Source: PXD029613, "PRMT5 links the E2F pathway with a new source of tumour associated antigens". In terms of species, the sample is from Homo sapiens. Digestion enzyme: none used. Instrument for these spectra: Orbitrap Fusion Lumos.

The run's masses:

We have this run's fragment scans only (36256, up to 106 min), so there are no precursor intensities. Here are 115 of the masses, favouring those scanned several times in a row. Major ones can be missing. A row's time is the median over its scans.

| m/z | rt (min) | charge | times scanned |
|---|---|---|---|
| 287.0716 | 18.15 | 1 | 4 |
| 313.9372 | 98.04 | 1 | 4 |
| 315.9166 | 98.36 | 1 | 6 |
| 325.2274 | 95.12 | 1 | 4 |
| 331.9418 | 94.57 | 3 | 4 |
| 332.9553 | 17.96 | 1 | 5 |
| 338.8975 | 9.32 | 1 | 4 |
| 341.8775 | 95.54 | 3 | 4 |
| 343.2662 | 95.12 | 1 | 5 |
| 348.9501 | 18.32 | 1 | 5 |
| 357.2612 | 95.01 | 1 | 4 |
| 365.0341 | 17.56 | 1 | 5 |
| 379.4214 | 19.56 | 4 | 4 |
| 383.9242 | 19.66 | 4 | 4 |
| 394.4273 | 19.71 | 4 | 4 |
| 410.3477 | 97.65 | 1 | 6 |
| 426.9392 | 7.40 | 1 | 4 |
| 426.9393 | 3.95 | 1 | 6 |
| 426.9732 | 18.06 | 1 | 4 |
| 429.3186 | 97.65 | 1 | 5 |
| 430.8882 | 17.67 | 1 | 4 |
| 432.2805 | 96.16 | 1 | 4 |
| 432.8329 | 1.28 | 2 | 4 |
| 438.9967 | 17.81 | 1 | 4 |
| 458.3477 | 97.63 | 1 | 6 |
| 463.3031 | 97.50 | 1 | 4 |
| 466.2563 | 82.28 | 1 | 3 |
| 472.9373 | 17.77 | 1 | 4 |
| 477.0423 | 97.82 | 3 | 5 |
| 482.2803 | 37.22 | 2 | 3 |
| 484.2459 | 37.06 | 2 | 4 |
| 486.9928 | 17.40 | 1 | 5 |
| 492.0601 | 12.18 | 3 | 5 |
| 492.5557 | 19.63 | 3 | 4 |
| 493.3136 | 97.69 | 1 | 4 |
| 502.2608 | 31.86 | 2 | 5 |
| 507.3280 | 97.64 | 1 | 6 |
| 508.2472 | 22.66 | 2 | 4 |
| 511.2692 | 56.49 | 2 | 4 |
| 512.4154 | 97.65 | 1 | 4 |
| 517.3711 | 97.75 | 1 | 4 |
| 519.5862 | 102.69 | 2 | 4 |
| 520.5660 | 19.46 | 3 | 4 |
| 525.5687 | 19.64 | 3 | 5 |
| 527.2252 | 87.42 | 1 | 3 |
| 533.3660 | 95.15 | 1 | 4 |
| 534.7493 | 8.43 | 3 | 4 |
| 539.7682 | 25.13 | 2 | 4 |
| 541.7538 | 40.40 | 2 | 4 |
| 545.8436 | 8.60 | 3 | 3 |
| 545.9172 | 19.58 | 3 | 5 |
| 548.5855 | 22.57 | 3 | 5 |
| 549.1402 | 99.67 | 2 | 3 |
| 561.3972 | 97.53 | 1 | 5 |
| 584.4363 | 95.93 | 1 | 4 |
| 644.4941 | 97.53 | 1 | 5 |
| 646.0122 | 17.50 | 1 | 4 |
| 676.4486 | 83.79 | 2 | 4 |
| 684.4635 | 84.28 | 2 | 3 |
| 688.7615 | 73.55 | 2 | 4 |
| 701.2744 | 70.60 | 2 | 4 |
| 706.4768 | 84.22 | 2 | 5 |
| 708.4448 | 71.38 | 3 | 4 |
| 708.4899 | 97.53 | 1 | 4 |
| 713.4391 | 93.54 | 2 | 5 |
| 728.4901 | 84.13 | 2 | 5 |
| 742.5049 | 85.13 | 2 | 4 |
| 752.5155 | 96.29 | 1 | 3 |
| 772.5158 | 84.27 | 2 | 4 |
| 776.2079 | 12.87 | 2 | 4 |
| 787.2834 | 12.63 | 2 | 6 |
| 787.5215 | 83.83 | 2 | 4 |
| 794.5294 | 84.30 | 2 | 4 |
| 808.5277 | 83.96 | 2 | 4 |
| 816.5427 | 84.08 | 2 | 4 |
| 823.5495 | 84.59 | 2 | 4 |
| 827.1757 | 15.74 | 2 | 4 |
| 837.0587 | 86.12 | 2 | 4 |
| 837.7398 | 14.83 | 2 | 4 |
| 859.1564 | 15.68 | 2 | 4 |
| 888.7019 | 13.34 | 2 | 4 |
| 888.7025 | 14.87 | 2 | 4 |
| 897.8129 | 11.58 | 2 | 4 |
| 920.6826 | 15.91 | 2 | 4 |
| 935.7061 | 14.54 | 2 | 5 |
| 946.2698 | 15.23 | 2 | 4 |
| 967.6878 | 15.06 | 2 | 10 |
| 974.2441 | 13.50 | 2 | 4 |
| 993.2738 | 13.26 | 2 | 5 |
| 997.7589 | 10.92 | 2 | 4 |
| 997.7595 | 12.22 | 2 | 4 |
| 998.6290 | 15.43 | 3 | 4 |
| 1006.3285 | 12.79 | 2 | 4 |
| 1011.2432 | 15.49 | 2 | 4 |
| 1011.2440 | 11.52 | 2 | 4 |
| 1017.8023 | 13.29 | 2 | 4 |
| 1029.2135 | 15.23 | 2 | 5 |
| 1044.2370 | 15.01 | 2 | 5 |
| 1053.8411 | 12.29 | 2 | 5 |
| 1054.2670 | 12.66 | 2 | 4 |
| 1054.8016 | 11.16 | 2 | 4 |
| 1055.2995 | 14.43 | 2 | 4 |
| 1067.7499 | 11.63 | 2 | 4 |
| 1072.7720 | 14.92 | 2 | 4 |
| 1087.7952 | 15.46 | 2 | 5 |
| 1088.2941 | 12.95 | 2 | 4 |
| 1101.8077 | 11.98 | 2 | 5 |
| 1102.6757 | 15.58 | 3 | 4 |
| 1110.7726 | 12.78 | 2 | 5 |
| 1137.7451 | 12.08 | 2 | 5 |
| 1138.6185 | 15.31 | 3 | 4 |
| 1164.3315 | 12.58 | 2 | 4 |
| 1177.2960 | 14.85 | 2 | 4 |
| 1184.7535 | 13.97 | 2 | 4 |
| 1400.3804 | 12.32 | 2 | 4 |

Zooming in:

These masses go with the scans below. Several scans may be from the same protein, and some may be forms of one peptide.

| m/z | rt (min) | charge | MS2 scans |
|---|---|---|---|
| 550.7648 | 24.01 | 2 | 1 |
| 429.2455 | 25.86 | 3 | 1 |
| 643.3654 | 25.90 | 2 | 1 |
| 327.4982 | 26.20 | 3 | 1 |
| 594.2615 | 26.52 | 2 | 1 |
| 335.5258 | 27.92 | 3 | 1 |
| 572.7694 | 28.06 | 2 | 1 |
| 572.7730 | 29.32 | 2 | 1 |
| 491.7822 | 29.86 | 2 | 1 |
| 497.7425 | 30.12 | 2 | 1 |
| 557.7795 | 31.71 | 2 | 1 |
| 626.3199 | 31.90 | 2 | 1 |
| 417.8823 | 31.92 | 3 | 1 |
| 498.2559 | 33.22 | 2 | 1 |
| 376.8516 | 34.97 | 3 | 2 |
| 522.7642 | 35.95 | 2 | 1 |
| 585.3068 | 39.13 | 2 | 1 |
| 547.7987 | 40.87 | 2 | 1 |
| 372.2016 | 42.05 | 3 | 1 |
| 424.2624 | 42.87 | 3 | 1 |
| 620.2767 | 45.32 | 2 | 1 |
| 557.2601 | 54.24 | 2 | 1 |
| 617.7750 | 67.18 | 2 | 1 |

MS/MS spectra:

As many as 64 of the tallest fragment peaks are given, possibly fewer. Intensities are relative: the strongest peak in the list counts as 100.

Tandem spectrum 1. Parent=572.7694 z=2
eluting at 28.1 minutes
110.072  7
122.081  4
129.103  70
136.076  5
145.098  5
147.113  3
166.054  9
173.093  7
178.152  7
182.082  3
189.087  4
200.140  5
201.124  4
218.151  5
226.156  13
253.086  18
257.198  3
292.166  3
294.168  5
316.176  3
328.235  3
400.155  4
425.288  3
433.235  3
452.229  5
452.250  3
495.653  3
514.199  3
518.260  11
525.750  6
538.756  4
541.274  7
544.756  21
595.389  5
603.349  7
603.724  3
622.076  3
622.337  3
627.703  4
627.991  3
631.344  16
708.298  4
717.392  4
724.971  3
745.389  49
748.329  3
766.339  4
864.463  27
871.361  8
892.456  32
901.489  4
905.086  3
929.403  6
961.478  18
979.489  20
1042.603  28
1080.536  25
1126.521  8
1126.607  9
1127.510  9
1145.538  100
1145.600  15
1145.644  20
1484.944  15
Top candidate: HRSHLNFSM(ox) [0.99]
Source protein: Nuclear pore complex protein Nup153 (NUP153, P49790)
Annotated peaks:
y_1 166.054
y_2 253.086
y_3 400.155
y_4 514.199
b_2 294.168
b_4 518.260
b_5 631.344
b_5++ 316.176
b_6 745.389
b_7 892.456
b_8 979.489
y_2-CH4SO 189.087
b_8-H2O 961.478
a_5 603.349
a_6 717.392
a_7 864.463
int SHLN 452.229
imm H 110.072

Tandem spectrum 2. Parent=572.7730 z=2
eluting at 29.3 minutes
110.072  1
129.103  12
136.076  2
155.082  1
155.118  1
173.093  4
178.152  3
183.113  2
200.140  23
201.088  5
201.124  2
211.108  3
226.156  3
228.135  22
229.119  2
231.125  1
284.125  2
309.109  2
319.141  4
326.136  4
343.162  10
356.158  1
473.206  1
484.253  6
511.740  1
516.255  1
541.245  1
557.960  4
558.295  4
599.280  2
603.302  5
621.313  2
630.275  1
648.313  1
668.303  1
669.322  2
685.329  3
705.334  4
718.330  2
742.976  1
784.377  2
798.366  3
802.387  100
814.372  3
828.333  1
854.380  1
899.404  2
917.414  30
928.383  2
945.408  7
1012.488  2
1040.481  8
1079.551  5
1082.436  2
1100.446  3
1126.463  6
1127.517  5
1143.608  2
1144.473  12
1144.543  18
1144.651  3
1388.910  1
Top candidate: NLDPGNSKHY [0.99]
Source protein: Protein FAM83B (FAM83B, Q5T0W9)
Annotated peaks:
y_2 319.141
y_5 648.313
y_6 705.334
y_7 802.387
y_8 917.414
b_2 228.135
b_3 343.162
y_4-H2O 516.255
y_7-H2O 784.377
y_8-H2O 899.404
y_9-H2O 1012.488
b_2-NH3 211.108
b_3-NH3 326.136
a_2 200.140
parent 1144.543
int PG 155.082
int LD-CO 201.124
int LD 229.119
int PGNS 356.158
int PGNSK 484.253
int PGNSKH 621.313
imm H 110.072
imm Y 136.076

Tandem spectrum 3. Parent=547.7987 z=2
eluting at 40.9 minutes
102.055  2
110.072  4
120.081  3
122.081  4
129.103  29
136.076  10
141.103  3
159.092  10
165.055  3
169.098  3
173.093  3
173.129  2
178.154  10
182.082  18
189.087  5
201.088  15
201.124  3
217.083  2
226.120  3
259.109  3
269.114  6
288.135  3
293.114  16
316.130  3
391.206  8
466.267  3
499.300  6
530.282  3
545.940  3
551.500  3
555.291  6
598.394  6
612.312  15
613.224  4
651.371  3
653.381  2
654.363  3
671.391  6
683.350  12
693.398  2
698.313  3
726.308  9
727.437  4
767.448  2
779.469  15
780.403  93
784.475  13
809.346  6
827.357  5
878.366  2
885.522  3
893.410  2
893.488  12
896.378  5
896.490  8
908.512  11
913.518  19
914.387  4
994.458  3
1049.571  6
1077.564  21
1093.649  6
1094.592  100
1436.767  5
Top candidate: WEKKVIEY [0.99]
Source protein: Mini-chromosome maintenance complex-binding protein (MCMBP, Q9BTE3)
Annotated peaks:
y_1 182.082
y_5 651.371
y_6 779.469
y_7 908.512
b_2 316.130
b_5 671.391
b_6 784.475
b_7 913.518
y_2-H2O 293.114
b_4-NH3 555.291
b_5-H2O 653.381
b_5-NH3 654.363
b_6-NH3 767.448
b_7-NH3 896.490
a_2 288.135
a_7 885.522
parent 1094.592
imm E 102.055
imm Y 136.076
imm W 159.092
Further peaks fit a co-eluting peptide: AEIPAGPGREP, 2+, precursor 547.29. Ions: b_2 201.088, y_6 612.312, y_7 683.350, y_8 780.403, y_9 893.488

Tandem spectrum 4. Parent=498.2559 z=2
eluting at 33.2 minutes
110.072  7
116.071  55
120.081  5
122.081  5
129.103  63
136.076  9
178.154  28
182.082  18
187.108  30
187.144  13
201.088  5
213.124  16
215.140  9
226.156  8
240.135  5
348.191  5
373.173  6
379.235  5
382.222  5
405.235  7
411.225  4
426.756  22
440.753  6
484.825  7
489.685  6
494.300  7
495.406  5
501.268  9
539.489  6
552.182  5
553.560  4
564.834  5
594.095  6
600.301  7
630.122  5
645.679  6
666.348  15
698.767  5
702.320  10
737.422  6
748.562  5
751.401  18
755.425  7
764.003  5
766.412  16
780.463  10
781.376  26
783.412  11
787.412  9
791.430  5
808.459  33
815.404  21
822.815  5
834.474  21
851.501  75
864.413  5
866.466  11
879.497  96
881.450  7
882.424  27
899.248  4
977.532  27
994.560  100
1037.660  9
Top candidate: ITDGPTKTY [0.90]
Source protein: AMP deaminase 3 (AMPD3, Q01432)
Annotated peaks:
y_1 182.082
y_3 411.225
y_6 666.348
y_7 781.376
y_8 882.424
b_2 215.140
y_8-H2O 864.413
b_7-H2O++ 348.191
a_2 187.144
imm Y 136.076
Further peaks fit a co-eluting peptide: KEDKPPLAP, 2+, precursor 497.78. Ions: y_1 116.071, y_2 187.108, b_3 373.173, y_5 494.300, b_4 501.268, y_7 737.422, b_7 808.459, y_8 866.466, b_8 879.497

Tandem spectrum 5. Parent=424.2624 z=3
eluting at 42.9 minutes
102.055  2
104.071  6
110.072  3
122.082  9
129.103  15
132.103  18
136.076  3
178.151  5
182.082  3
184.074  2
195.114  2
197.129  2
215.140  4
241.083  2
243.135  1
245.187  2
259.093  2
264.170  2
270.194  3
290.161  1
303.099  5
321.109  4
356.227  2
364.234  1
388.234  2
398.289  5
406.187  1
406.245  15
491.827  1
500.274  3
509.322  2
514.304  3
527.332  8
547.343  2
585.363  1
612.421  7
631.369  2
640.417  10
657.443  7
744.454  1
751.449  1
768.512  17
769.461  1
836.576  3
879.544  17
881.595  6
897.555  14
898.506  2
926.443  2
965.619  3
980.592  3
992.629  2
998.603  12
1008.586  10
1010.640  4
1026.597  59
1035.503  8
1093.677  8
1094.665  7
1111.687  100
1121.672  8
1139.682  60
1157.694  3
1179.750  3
Top candidate: RLKEIKEELL [0.99]
Source protein: Probable ATP-dependent RNA helicase DDX56 (DDX56, Q9NY93)
Annotated peaks:
y_1 132.103
y_2 245.187
y_5 631.369
y_6 744.454
b_2 270.194
b_3 398.289
b_4 527.332
b_4++ 264.170
b_5 640.417
b_6 768.512
b_7 897.555
b_8 1026.597
b_9 1139.682
b_4-H2O 509.322
b_7-H2O 879.544
b_8-H2O 1008.586
b_9-H2O 1121.672
a_5 612.421
a_8 998.603
a_9 1111.687
int EI-CO 215.140
int EE-H2O 241.083
int EI 243.135
int EE 259.093
int EIKE 500.274
imm E 102.055

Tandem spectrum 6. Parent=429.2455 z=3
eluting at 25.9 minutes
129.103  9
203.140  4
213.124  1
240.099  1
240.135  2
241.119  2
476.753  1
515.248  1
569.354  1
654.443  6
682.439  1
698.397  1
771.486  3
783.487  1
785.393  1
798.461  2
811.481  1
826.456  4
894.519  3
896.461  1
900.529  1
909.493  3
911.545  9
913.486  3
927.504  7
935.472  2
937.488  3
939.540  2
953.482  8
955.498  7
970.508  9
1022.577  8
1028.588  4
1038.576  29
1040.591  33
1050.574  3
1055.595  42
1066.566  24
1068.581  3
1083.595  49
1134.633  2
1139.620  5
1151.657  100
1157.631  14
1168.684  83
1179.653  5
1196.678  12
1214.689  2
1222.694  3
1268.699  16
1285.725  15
Top candidate: KEQENRKGLIA [0.99]
Source protein: Parkinson disease protein 7 (PARK7, Q99497)
Annotated peaks:
y_2 203.140
y_7 771.486
y_8 900.529
y_9 1028.588
y_10 1157.631
b_4 515.248
b_6 785.393
b_7 913.486
b_8 970.508
b_9 1083.595
b_10 1196.678
y_10-H2O 1139.620
b_2-H2O 240.135
b_2-NH3 241.119
b_7-NH3 896.461
b_8-NH3 953.482
b_8-H2O++ 476.753
b_9-NH3 1066.566
b_10-NH3 1179.653
a_9 1055.595
a_10 1168.684
parent 1285.725

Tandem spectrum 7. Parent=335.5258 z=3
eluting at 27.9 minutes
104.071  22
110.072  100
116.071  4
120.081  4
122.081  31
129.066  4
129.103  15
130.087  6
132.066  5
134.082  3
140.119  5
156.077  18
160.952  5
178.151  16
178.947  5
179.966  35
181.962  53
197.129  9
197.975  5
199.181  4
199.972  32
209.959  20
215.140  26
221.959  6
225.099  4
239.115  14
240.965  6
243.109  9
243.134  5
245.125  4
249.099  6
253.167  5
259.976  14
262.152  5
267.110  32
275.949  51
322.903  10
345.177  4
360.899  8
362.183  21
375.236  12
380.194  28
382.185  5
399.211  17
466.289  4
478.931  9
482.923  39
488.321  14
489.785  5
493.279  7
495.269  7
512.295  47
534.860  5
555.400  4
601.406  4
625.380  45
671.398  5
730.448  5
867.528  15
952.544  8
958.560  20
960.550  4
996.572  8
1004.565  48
Top candidate: HEIIIRSH [0.99]
Source protein: Palmitoleoyl-protein carboxylesterase NOTUM (NOTUM, Q6P988)
Annotated peaks:
y_1 156.077
y_2 243.109
y_3 399.211
y_4 512.295
y_5 625.380
b_2 267.110
b_3 380.194
b_4 493.279
y_2-H2O 225.099
y_3-NH3 382.185
y_4-NH3 495.269
b_2-H2O 249.099
b_3-H2O 362.183
a_2 239.115
parent 1004.565
imm H 110.072

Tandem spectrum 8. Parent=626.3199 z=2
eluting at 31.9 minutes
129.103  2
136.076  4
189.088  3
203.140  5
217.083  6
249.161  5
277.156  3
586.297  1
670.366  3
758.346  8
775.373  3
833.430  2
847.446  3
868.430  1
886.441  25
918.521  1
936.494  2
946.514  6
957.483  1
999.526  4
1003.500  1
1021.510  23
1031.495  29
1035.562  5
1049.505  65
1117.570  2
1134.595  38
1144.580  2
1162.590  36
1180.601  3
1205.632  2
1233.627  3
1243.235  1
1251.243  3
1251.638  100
Top candidate: SEVNRGDKYIA [0.99]
Source protein: Kinesin-1 heavy chain (KIF5B, P33176)
Annotated peaks:
y_2 203.140
y_8 936.494
y_9 1035.562
b_2 217.083
b_5 586.297
b_7 758.346
b_8 886.441
b_9 1049.505
b_10 1162.590
b_8-H2O 868.430
b_9-H2O 1031.495
b_10-H2O 1144.580
a_2 189.088
a_9 1021.510
a_10 1134.595
parent 1251.638
int YI-CO 249.161
int YI 277.156
imm Y 136.076

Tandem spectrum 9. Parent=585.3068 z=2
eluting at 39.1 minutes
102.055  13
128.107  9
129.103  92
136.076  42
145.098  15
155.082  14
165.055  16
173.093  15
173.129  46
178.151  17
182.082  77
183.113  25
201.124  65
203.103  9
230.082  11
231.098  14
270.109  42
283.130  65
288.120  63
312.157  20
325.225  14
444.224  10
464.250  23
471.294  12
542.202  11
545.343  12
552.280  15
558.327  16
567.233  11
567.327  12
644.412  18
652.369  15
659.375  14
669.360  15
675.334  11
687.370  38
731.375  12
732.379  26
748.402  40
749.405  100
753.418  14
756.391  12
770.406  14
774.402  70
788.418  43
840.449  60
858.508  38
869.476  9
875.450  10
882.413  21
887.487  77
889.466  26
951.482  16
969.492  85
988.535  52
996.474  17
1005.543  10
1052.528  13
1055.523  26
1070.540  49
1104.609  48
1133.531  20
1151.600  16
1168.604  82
Top candidate: VTESTKQITY [0.99]
Source protein: Dynein axonemal intermediate chain 3 (DNAI3, Q8IWG1)
Annotated peaks:
y_1 182.082
y_2 283.130
y_5 652.369
y_6 753.418
y_7 840.449
y_8 969.492
y_9 1070.540
b_2 201.124
b_7 774.402
b_8 887.487
b_9 988.535
y_8-H2O 951.482
y_9-H2O 1052.528
b_2-H2O 183.113
b_3-H2O 312.157
b_7-H2O 756.391
b_8-H2O 869.476
a_2 173.129
int TE-CO 203.103
int TE 231.098
int TKQI 471.294
imm E 102.055
imm Y 136.076

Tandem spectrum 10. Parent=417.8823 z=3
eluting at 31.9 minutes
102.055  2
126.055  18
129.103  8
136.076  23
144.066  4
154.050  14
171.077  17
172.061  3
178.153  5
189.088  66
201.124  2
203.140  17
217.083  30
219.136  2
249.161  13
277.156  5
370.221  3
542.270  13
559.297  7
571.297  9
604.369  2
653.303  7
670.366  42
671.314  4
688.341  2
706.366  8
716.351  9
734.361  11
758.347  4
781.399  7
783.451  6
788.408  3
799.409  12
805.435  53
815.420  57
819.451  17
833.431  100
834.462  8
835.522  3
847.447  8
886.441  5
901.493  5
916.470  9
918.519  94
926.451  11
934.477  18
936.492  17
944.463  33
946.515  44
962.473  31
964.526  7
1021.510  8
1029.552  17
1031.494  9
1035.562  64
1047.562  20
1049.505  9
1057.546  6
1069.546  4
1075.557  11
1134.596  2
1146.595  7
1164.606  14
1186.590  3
The same neutral mass as scan 8, in a different charge state and at about the same time. The peaks in common include scan 8's b_2, b_7, b_8, b_9, y_2, y_8 and y_9.
Top candidate: SEVNRGDKYIA [0.99]
Source protein: Kinesin-1 heavy chain (KIF5B, P33176)
Annotated peaks:
y_2 203.140
y_8 936.492
y_9 1035.562
y_10 1164.606
b_2 217.083
b_7 758.347
b_8 886.441
b_9 1049.505
y_10-H2O 1146.595
b_9-H2O 1031.494
a_2 189.088
a_9 1021.510
int VNR 370.221
imm E 102.055
imm Y 136.076

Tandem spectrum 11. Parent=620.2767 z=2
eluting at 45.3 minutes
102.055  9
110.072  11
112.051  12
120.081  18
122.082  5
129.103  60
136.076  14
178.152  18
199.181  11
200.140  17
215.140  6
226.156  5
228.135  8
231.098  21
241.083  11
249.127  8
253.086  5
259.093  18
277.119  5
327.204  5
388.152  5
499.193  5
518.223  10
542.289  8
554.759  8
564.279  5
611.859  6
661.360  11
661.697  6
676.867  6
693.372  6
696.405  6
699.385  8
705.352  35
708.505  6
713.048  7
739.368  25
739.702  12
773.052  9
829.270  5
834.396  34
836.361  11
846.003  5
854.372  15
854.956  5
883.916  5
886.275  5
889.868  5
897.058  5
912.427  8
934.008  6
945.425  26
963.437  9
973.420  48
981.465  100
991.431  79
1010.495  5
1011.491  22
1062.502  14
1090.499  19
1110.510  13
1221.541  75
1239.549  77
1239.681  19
Top candidate: EEFEYRHVM [0.99]
Source protein: Cyclin-dependent kinases regulatory subunit 1 (CKS1B, P61024)
Annotated peaks:
y_2 249.127
y_4 542.289
y_5 705.352
y_6 834.396
y_7 981.465
y_8 1110.510
b_2 259.093
b_6 854.372
b_7 991.431
b_8 1090.499
b_2-H2O 241.083
b_3-H2O 388.152
b_6-H2O 836.361
b_7-H2O 973.420
a_1 102.055
a_2 231.098
a_7 963.437
a_8 1062.502
parent 1239.549
int EF 277.119
imm H 110.072
imm F 120.081
imm Y 136.076

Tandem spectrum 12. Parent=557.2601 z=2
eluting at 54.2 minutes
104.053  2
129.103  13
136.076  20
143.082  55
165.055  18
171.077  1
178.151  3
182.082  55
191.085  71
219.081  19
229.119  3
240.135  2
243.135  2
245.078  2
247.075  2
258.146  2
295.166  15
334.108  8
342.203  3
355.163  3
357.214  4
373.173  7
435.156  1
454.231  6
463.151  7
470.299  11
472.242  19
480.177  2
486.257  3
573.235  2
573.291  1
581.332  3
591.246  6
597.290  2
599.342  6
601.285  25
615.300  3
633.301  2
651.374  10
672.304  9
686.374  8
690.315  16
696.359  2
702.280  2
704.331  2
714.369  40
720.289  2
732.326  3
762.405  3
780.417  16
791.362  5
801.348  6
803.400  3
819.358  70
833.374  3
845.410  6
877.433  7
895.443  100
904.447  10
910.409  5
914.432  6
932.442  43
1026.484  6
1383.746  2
Top candidate: SMDEKVELY [0.99]
Source protein: Cytochrome c oxidase subunit 4 isoform 1, mitochondrial (COX4I1, P13073)
Annotated peaks:
y_1 182.082
y_2 295.166
y_5 651.374
y_6 780.417
y_7 895.443
y_8 1026.484
b_2 219.081
b_3 334.108
b_4 463.151
b_5 591.246
b_6 690.315
b_7 819.358
b_8 932.442
y_6-H2O 762.405
y_7-H2O 877.433
b_5-H2O 573.235
b_6-H2O 672.304
b_7-H2O 801.348
b_8-H2O 914.432
a_2 191.085
a_4 435.156
a_7 791.362
a_8 904.447
int VE 229.119
int EK-H2O 240.135
int EL 243.135
int DE 245.078
int MD 247.075
int EK 258.146
int VEL 342.203
int DEK-H2O 355.163
int EKV 357.214
int DEK 373.173
int KVEL 470.299
int DEKV 472.242
int EKVE 486.257
imm M 104.053
imm Y 136.076

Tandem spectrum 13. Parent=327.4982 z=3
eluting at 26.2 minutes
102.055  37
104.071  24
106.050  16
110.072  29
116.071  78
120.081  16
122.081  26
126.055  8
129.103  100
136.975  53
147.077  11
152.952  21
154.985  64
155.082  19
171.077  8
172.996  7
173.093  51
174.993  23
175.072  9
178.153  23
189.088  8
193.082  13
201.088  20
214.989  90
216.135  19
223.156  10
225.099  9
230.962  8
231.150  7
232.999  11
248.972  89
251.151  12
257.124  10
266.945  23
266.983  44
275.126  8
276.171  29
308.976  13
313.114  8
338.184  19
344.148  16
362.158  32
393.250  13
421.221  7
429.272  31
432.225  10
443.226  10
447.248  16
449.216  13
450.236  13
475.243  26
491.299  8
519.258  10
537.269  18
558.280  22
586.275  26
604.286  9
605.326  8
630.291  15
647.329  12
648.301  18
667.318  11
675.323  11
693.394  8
Top candidate: AEISHHISS [0.90]
Source protein: Gametocyte-specific factor 1 (GTSF1, Q8WW33)
Annotated peaks:
y_1 106.050
y_2 193.082
y_4 443.226
y_6 667.318
b_2 201.088
b_6 675.323
y_2-H2O 175.072
a_2 173.093
a_6 647.329
imm E 102.055
imm H 110.072

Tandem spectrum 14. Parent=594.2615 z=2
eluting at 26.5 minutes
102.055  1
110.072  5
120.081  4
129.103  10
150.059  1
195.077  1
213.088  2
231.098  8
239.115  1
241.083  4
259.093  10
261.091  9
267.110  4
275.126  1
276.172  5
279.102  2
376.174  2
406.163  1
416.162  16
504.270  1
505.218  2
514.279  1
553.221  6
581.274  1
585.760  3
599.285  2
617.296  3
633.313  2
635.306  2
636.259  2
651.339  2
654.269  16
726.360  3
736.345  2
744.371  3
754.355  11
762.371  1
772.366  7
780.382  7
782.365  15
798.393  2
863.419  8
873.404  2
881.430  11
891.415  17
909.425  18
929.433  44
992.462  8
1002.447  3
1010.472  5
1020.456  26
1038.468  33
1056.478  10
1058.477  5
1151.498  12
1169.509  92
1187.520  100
Top candidate: EEFKTHHEM [0.99]
Source protein: Bcl-2-associated transcription factor 1 (BCLAF1, Q9NYF8)
Annotated peaks:
y_1 150.059
y_2 279.102
y_3 416.162
y_4 553.221
y_5 654.269
y_6 782.365
y_7 929.433
y_8 1058.477
b_2 259.093
b_3 406.163
b_5 635.306
b_6 772.366
b_7 909.425
b_8 1038.468
y_2-H2O 261.091
y_5-H2O 636.259
b_2-H2O 241.083
b_5-H2O 617.296
b_6-H2O 754.355
b_7-H2O 891.415
b_8-H2O 1020.456
a_1 102.055
a_2 231.098
a_6 744.371
a_7 881.430
a_8 1010.472
parent 1187.520
int TH 239.115
int HE 267.110
int HH 275.126
int FK 276.172
int THH 376.174
int KTHH 504.270
int THHE 505.218
int FKTH 514.279
imm H 110.072
imm F 120.081

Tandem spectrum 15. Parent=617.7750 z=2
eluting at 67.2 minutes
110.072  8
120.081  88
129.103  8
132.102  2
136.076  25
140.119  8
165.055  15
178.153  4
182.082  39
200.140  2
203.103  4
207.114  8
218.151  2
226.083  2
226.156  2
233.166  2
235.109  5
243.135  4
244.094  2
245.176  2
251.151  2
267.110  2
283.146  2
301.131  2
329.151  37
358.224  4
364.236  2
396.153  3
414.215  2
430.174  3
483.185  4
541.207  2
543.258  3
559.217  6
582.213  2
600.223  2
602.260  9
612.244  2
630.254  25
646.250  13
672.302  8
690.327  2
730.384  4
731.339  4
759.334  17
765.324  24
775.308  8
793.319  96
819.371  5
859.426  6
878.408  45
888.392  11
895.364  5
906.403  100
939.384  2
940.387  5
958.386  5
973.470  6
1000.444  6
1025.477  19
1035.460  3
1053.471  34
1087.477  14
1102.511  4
Top candidate: FSEEHYIFY [0.98]
Source protein: Ras GTPase-activating protein 1 (RASA1, P20936)
Annotated peaks:
y_1 182.082
y_2 329.151
y_7 1000.444
y_8 1087.477
b_2 235.109
b_5 630.254
b_6 793.319
b_7 906.403
b_8 1053.471
b_5-H2O 612.244
b_6-H2O 775.308
b_7-H2O 888.392
b_8-H2O 1035.460
a_2 207.114
a_5 602.260
a_6 765.324
a_7 878.408
a_8 1025.477
int EH 267.110
int HY 301.131
int EEH 396.153
int HYI 414.215
int EHY 430.174
int SEEH 483.185
int EHYI 543.258
int EEHY 559.217
imm H 110.072
imm F 120.081
imm Y 136.076

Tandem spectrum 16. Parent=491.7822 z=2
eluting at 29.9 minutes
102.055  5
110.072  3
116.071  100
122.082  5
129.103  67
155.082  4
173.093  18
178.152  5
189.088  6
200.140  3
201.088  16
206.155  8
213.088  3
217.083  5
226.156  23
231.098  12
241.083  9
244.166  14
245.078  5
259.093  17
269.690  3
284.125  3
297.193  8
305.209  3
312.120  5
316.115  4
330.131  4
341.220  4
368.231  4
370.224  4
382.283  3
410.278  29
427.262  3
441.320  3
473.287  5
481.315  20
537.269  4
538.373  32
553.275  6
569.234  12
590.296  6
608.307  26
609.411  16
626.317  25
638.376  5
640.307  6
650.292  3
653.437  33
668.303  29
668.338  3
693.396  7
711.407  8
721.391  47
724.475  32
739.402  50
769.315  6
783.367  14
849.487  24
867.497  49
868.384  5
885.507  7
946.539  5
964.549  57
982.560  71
Top candidate: EEAPKAIKP [0.99]
Source protein: Death-inducer obliterator 1 (DIDO1, Q9BTC0)
Annotated peaks:
y_1 116.071
y_2 244.166
y_6 653.437
y_7 724.475
y_8++ 427.262
b_2 259.093
b_3 330.131
b_6 626.317
b_7 739.402
b_8 867.497
y_2-H2O 226.156
y_4-H2O 410.278
b_2-H2O 241.083
b_3-H2O 312.120
b_5-H2O 537.269
b_6-H2O 608.307
b_7-H2O 721.391
b_8-H2O 849.487
a_1 102.055
a_2 231.098
a_7 711.407
parent 982.560
int EA-CO 173.093
int KA 200.140
int EA 201.088
int APK 297.193
int APKA 368.231
int KAIK 441.320
int PKAIK 538.373

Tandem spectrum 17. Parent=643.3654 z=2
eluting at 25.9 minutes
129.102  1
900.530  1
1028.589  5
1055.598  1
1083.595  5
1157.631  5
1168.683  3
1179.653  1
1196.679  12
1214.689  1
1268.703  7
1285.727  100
The same neutral mass as scan 6, at another charge and at about the same time. Recurring here: scan 6's b_9, b_10, y_8, y_9 and y_10.
Top candidate: KEQENRKGLIA [0.99]
Source protein: Parkinson disease protein 7 (PARK7, Q99497)
Annotated peaks:
y_8 900.530
y_9 1028.589
y_10 1157.631
b_9 1083.595
b_10 1196.679
b_10-NH3 1179.653
a_9 1055.598
a_10 1168.683
parent 1285.727

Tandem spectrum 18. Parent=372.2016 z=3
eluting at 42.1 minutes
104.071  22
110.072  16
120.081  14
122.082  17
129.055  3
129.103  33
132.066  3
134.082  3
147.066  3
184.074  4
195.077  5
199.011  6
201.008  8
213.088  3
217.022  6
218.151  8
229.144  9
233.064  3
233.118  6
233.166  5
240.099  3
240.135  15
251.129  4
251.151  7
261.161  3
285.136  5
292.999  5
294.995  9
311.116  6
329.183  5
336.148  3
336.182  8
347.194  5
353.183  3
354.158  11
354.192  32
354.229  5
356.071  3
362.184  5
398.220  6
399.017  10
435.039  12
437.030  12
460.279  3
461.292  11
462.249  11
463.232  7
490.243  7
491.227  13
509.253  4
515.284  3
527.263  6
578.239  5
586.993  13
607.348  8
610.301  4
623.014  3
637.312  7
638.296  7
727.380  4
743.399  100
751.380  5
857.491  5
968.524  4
Top candidate: QELHFIEKA [0.99]
Source protein: Endoplasmic reticulum transmembrane helix translocase (ATP13A1, Q9HD20)
Annotated peaks:
y_2 218.151
y_3 347.194
y_4 460.279
y_5 607.348
y_7 857.491
y_3-H2O 329.183
y_6-NH3 727.380
y_8-H2O 968.524
b_2-H2O 240.099
b_3-H2O 353.183
b_4-H2O 490.243
b_4-NH3 491.227
b_5-H2O 637.312
b_5-NH3 638.296
b_6-NH3 751.380
int LHF 398.220
int ELHF 527.263
imm H 110.072
imm F 120.081

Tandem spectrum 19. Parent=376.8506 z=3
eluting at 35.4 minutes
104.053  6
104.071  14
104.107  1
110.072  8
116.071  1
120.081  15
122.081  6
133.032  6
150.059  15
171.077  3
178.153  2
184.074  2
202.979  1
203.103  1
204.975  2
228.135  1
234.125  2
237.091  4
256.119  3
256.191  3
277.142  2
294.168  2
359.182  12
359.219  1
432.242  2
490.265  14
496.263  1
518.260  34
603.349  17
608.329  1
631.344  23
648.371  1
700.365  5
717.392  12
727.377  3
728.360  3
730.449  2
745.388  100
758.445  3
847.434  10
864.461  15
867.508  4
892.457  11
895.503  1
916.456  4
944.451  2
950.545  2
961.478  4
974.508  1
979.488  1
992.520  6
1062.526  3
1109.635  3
Relative to scan 1, this peptide measures about 15.99 Da lighter. Recurring here: scan 1's b_2, b_4, b_5, b_6, b_7 and b_8. Moved by the same mass: scan 1's y_1 to 150.059, y_2 to 237.091.
Top candidate: HRSHLNFSM [0.99]
Source protein: Nuclear pore complex protein Nup153 (NUP153, P49790)
Annotated peaks:
y_1 150.059
y_2 237.091
b_2 294.168
b_4 518.260
b_5 631.344
b_6 745.388
b_7 892.457
b_8 979.488
b_2-NH3 277.142
b_6-H2O 727.377
b_6-NH3 728.360
b_8-H2O 961.478
a_4 490.265
a_5 603.349
a_6 717.392
a_7 864.461
int LN 228.135
imm M 104.053
imm H 110.072
imm F 120.081

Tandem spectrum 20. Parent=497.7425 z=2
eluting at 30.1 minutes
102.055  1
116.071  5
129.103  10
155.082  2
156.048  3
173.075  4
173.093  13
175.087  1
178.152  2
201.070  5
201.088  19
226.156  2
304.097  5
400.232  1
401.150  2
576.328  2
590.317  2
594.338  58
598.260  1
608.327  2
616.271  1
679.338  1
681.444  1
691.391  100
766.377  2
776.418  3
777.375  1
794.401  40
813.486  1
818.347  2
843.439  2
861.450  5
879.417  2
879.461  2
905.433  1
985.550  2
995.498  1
Top candidate: AECPPPRQP [0.99]
Source protein: DNA-directed RNA polymerase II subunit GRINL1A, isoforms 4/5 (POLR2M, Q6EEV4)
Annotated peaks:
y_1 116.071
y_3 400.232
y_5 594.338
y_6 691.391
y_7 794.401
b_2 201.088
b_3 304.097
b_4 401.150
b_8 879.417
y_7-NH3 777.375
y_8-H2O 905.433
a_2 173.093
int CP-CO 173.075
int CP 201.070
int PPPRQ 576.328
imm E 102.055

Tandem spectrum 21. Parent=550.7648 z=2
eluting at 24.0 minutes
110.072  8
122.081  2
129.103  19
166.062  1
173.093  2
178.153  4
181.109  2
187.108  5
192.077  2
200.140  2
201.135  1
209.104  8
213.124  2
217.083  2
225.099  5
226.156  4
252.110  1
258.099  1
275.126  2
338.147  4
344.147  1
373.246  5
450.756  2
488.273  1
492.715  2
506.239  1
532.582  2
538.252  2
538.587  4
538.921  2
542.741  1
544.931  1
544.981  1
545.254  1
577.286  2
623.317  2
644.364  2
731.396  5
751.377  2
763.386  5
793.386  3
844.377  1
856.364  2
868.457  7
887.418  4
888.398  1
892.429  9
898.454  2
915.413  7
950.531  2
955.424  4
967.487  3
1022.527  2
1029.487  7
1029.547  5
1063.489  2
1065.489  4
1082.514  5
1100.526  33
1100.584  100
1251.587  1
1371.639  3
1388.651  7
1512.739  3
Top candidate: AHESVVKSED [0.90]
Source protein: Cytochrome c oxidase subunit 4 isoform 1, mitochondrial (COX4I1, P13073)
Annotated peaks:
y_5 577.286
y_7 763.386
y_8 892.429
y_9 1029.487
b_2 209.104
b_3 338.147
b_6 623.317
b_9 967.487
b_5-H2O 506.239
a_2 181.109
parent 1100.526
imm H 110.072

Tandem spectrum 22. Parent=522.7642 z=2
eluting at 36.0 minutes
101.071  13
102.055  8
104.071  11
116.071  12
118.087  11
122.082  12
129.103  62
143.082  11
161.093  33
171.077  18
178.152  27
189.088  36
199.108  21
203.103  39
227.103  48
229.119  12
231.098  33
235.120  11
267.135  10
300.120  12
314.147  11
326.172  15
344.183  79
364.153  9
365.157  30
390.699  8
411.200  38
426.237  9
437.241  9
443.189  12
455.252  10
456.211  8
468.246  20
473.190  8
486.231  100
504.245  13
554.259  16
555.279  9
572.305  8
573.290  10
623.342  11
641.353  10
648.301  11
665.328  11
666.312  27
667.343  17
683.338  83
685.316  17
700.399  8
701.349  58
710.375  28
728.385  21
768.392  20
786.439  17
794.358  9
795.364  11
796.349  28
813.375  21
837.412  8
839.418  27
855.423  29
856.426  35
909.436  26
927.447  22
Top candidate: EEKVSQPEV [0.99]
Source protein: Telomeric repeat-binding factor 2-interacting protein 1 (TERF2IP, Q9NYB0)
Annotated peaks:
y_1 118.087
y_3 344.183
y_7 786.439
b_5 573.290
b_6 701.349
b_8 927.447
y_2-H2O 229.119
y_3-H2O 326.172
b_4-H2O 468.246
b_4-NH3++ 235.120
b_5-H2O 555.279
b_6-H2O 683.338
b_7-H2O++ 390.699
b_8-H2O 909.436
a_1 102.055
a_2 231.098
imm Q 101.071

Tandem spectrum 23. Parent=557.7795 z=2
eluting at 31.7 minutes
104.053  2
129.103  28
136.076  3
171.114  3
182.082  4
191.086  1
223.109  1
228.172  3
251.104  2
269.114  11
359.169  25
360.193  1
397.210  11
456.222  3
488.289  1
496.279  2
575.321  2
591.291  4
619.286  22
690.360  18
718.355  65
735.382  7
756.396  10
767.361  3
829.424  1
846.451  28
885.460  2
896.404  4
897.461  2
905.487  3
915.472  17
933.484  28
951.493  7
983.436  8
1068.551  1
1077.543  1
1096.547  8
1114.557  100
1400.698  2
Top candidate: RSDPYVKSY [0.99]
Source protein: Synaptotagmin-like protein 1 (SYTL1, Q8IYJ3)
Annotated peaks:
y_1 182.082
y_2 269.114
y_3 397.210
y_4 496.279
y_6 756.396
b_3 359.169
b_4 456.222
b_5 619.286
b_6 718.355
b_7 846.451
b_8 933.484
y_2-H2O 251.104
b_7-NH3 829.424
b_8-H2O 915.472
a_5 591.291
a_6 690.360
a_8 905.487
parent 1114.557
int VK 228.172
int PYV 360.193
int PYVK 488.289
int PYVKS 575.321
imm Y 136.076

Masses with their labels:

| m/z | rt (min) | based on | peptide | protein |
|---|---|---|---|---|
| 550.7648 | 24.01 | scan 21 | AHESVVKSED | COX4I1 |
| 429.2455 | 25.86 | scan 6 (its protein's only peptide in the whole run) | KEQENRKGLIA | PARK7 (rests on one peptide) |
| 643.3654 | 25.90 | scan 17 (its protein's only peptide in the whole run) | KEQENRKGLIA | PARK7 (rests on one peptide) |
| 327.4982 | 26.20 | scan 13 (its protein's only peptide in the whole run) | AEISHHISS | GTSF1 (rests on one peptide) |
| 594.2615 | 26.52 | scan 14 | EEFKTHHEM | BCLAF1 |
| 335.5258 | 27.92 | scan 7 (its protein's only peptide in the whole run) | HEIIIRSH | NOTUM (rests on one peptide) |
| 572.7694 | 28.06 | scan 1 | HRSHLNFSM(ox) | NUP153 |
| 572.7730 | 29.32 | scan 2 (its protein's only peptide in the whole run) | NLDPGNSKHY | FAM83B (rests on one peptide) |
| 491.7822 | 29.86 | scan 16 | EEAPKAIKP | DIDO1 |
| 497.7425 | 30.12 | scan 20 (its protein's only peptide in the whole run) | AECPPPRQP | POLR2M (rests on one peptide) |
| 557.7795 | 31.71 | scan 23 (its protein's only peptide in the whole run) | RSDPYVKSY | SYTL1 (rests on one peptide) |
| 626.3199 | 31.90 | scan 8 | SEVNRGDKYIA | KIF5B |
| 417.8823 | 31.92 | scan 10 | SEVNRGDKYIA | KIF5B |
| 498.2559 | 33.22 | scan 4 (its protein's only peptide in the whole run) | ITDGPTKTY | AMPD3 (rests on one peptide) |
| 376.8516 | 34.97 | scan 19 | HRSHLNFSM | NUP153 |
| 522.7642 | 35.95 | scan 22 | EEKVSQPEV | TERF2IP |
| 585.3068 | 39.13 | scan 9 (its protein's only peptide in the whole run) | VTESTKQITY | DNAI3 (rests on one peptide) |
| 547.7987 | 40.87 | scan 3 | WEKKVIEY | MCMBP |
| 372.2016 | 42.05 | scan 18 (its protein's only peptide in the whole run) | QELHFIEKA | ATP13A1 (rests on one peptide) |
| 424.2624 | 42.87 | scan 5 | RLKEIKEELL | DDX56 |
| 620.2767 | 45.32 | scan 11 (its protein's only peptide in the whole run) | EEFEYRHVM | CKS1B (rests on one peptide) |
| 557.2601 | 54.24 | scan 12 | SMDEKVELY | COX4I1 |
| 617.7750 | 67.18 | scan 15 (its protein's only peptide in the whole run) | FSEEHYIFY | RASA1 (rests on one peptide) |

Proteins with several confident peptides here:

- Scans 12 and 21: 2 peptides of Cytochrome c oxidase subunit 4 isoform 1, mitochondrial (COX4I1, P13073). These scans cover residues 23-32 and 74-82 of its 169 residues.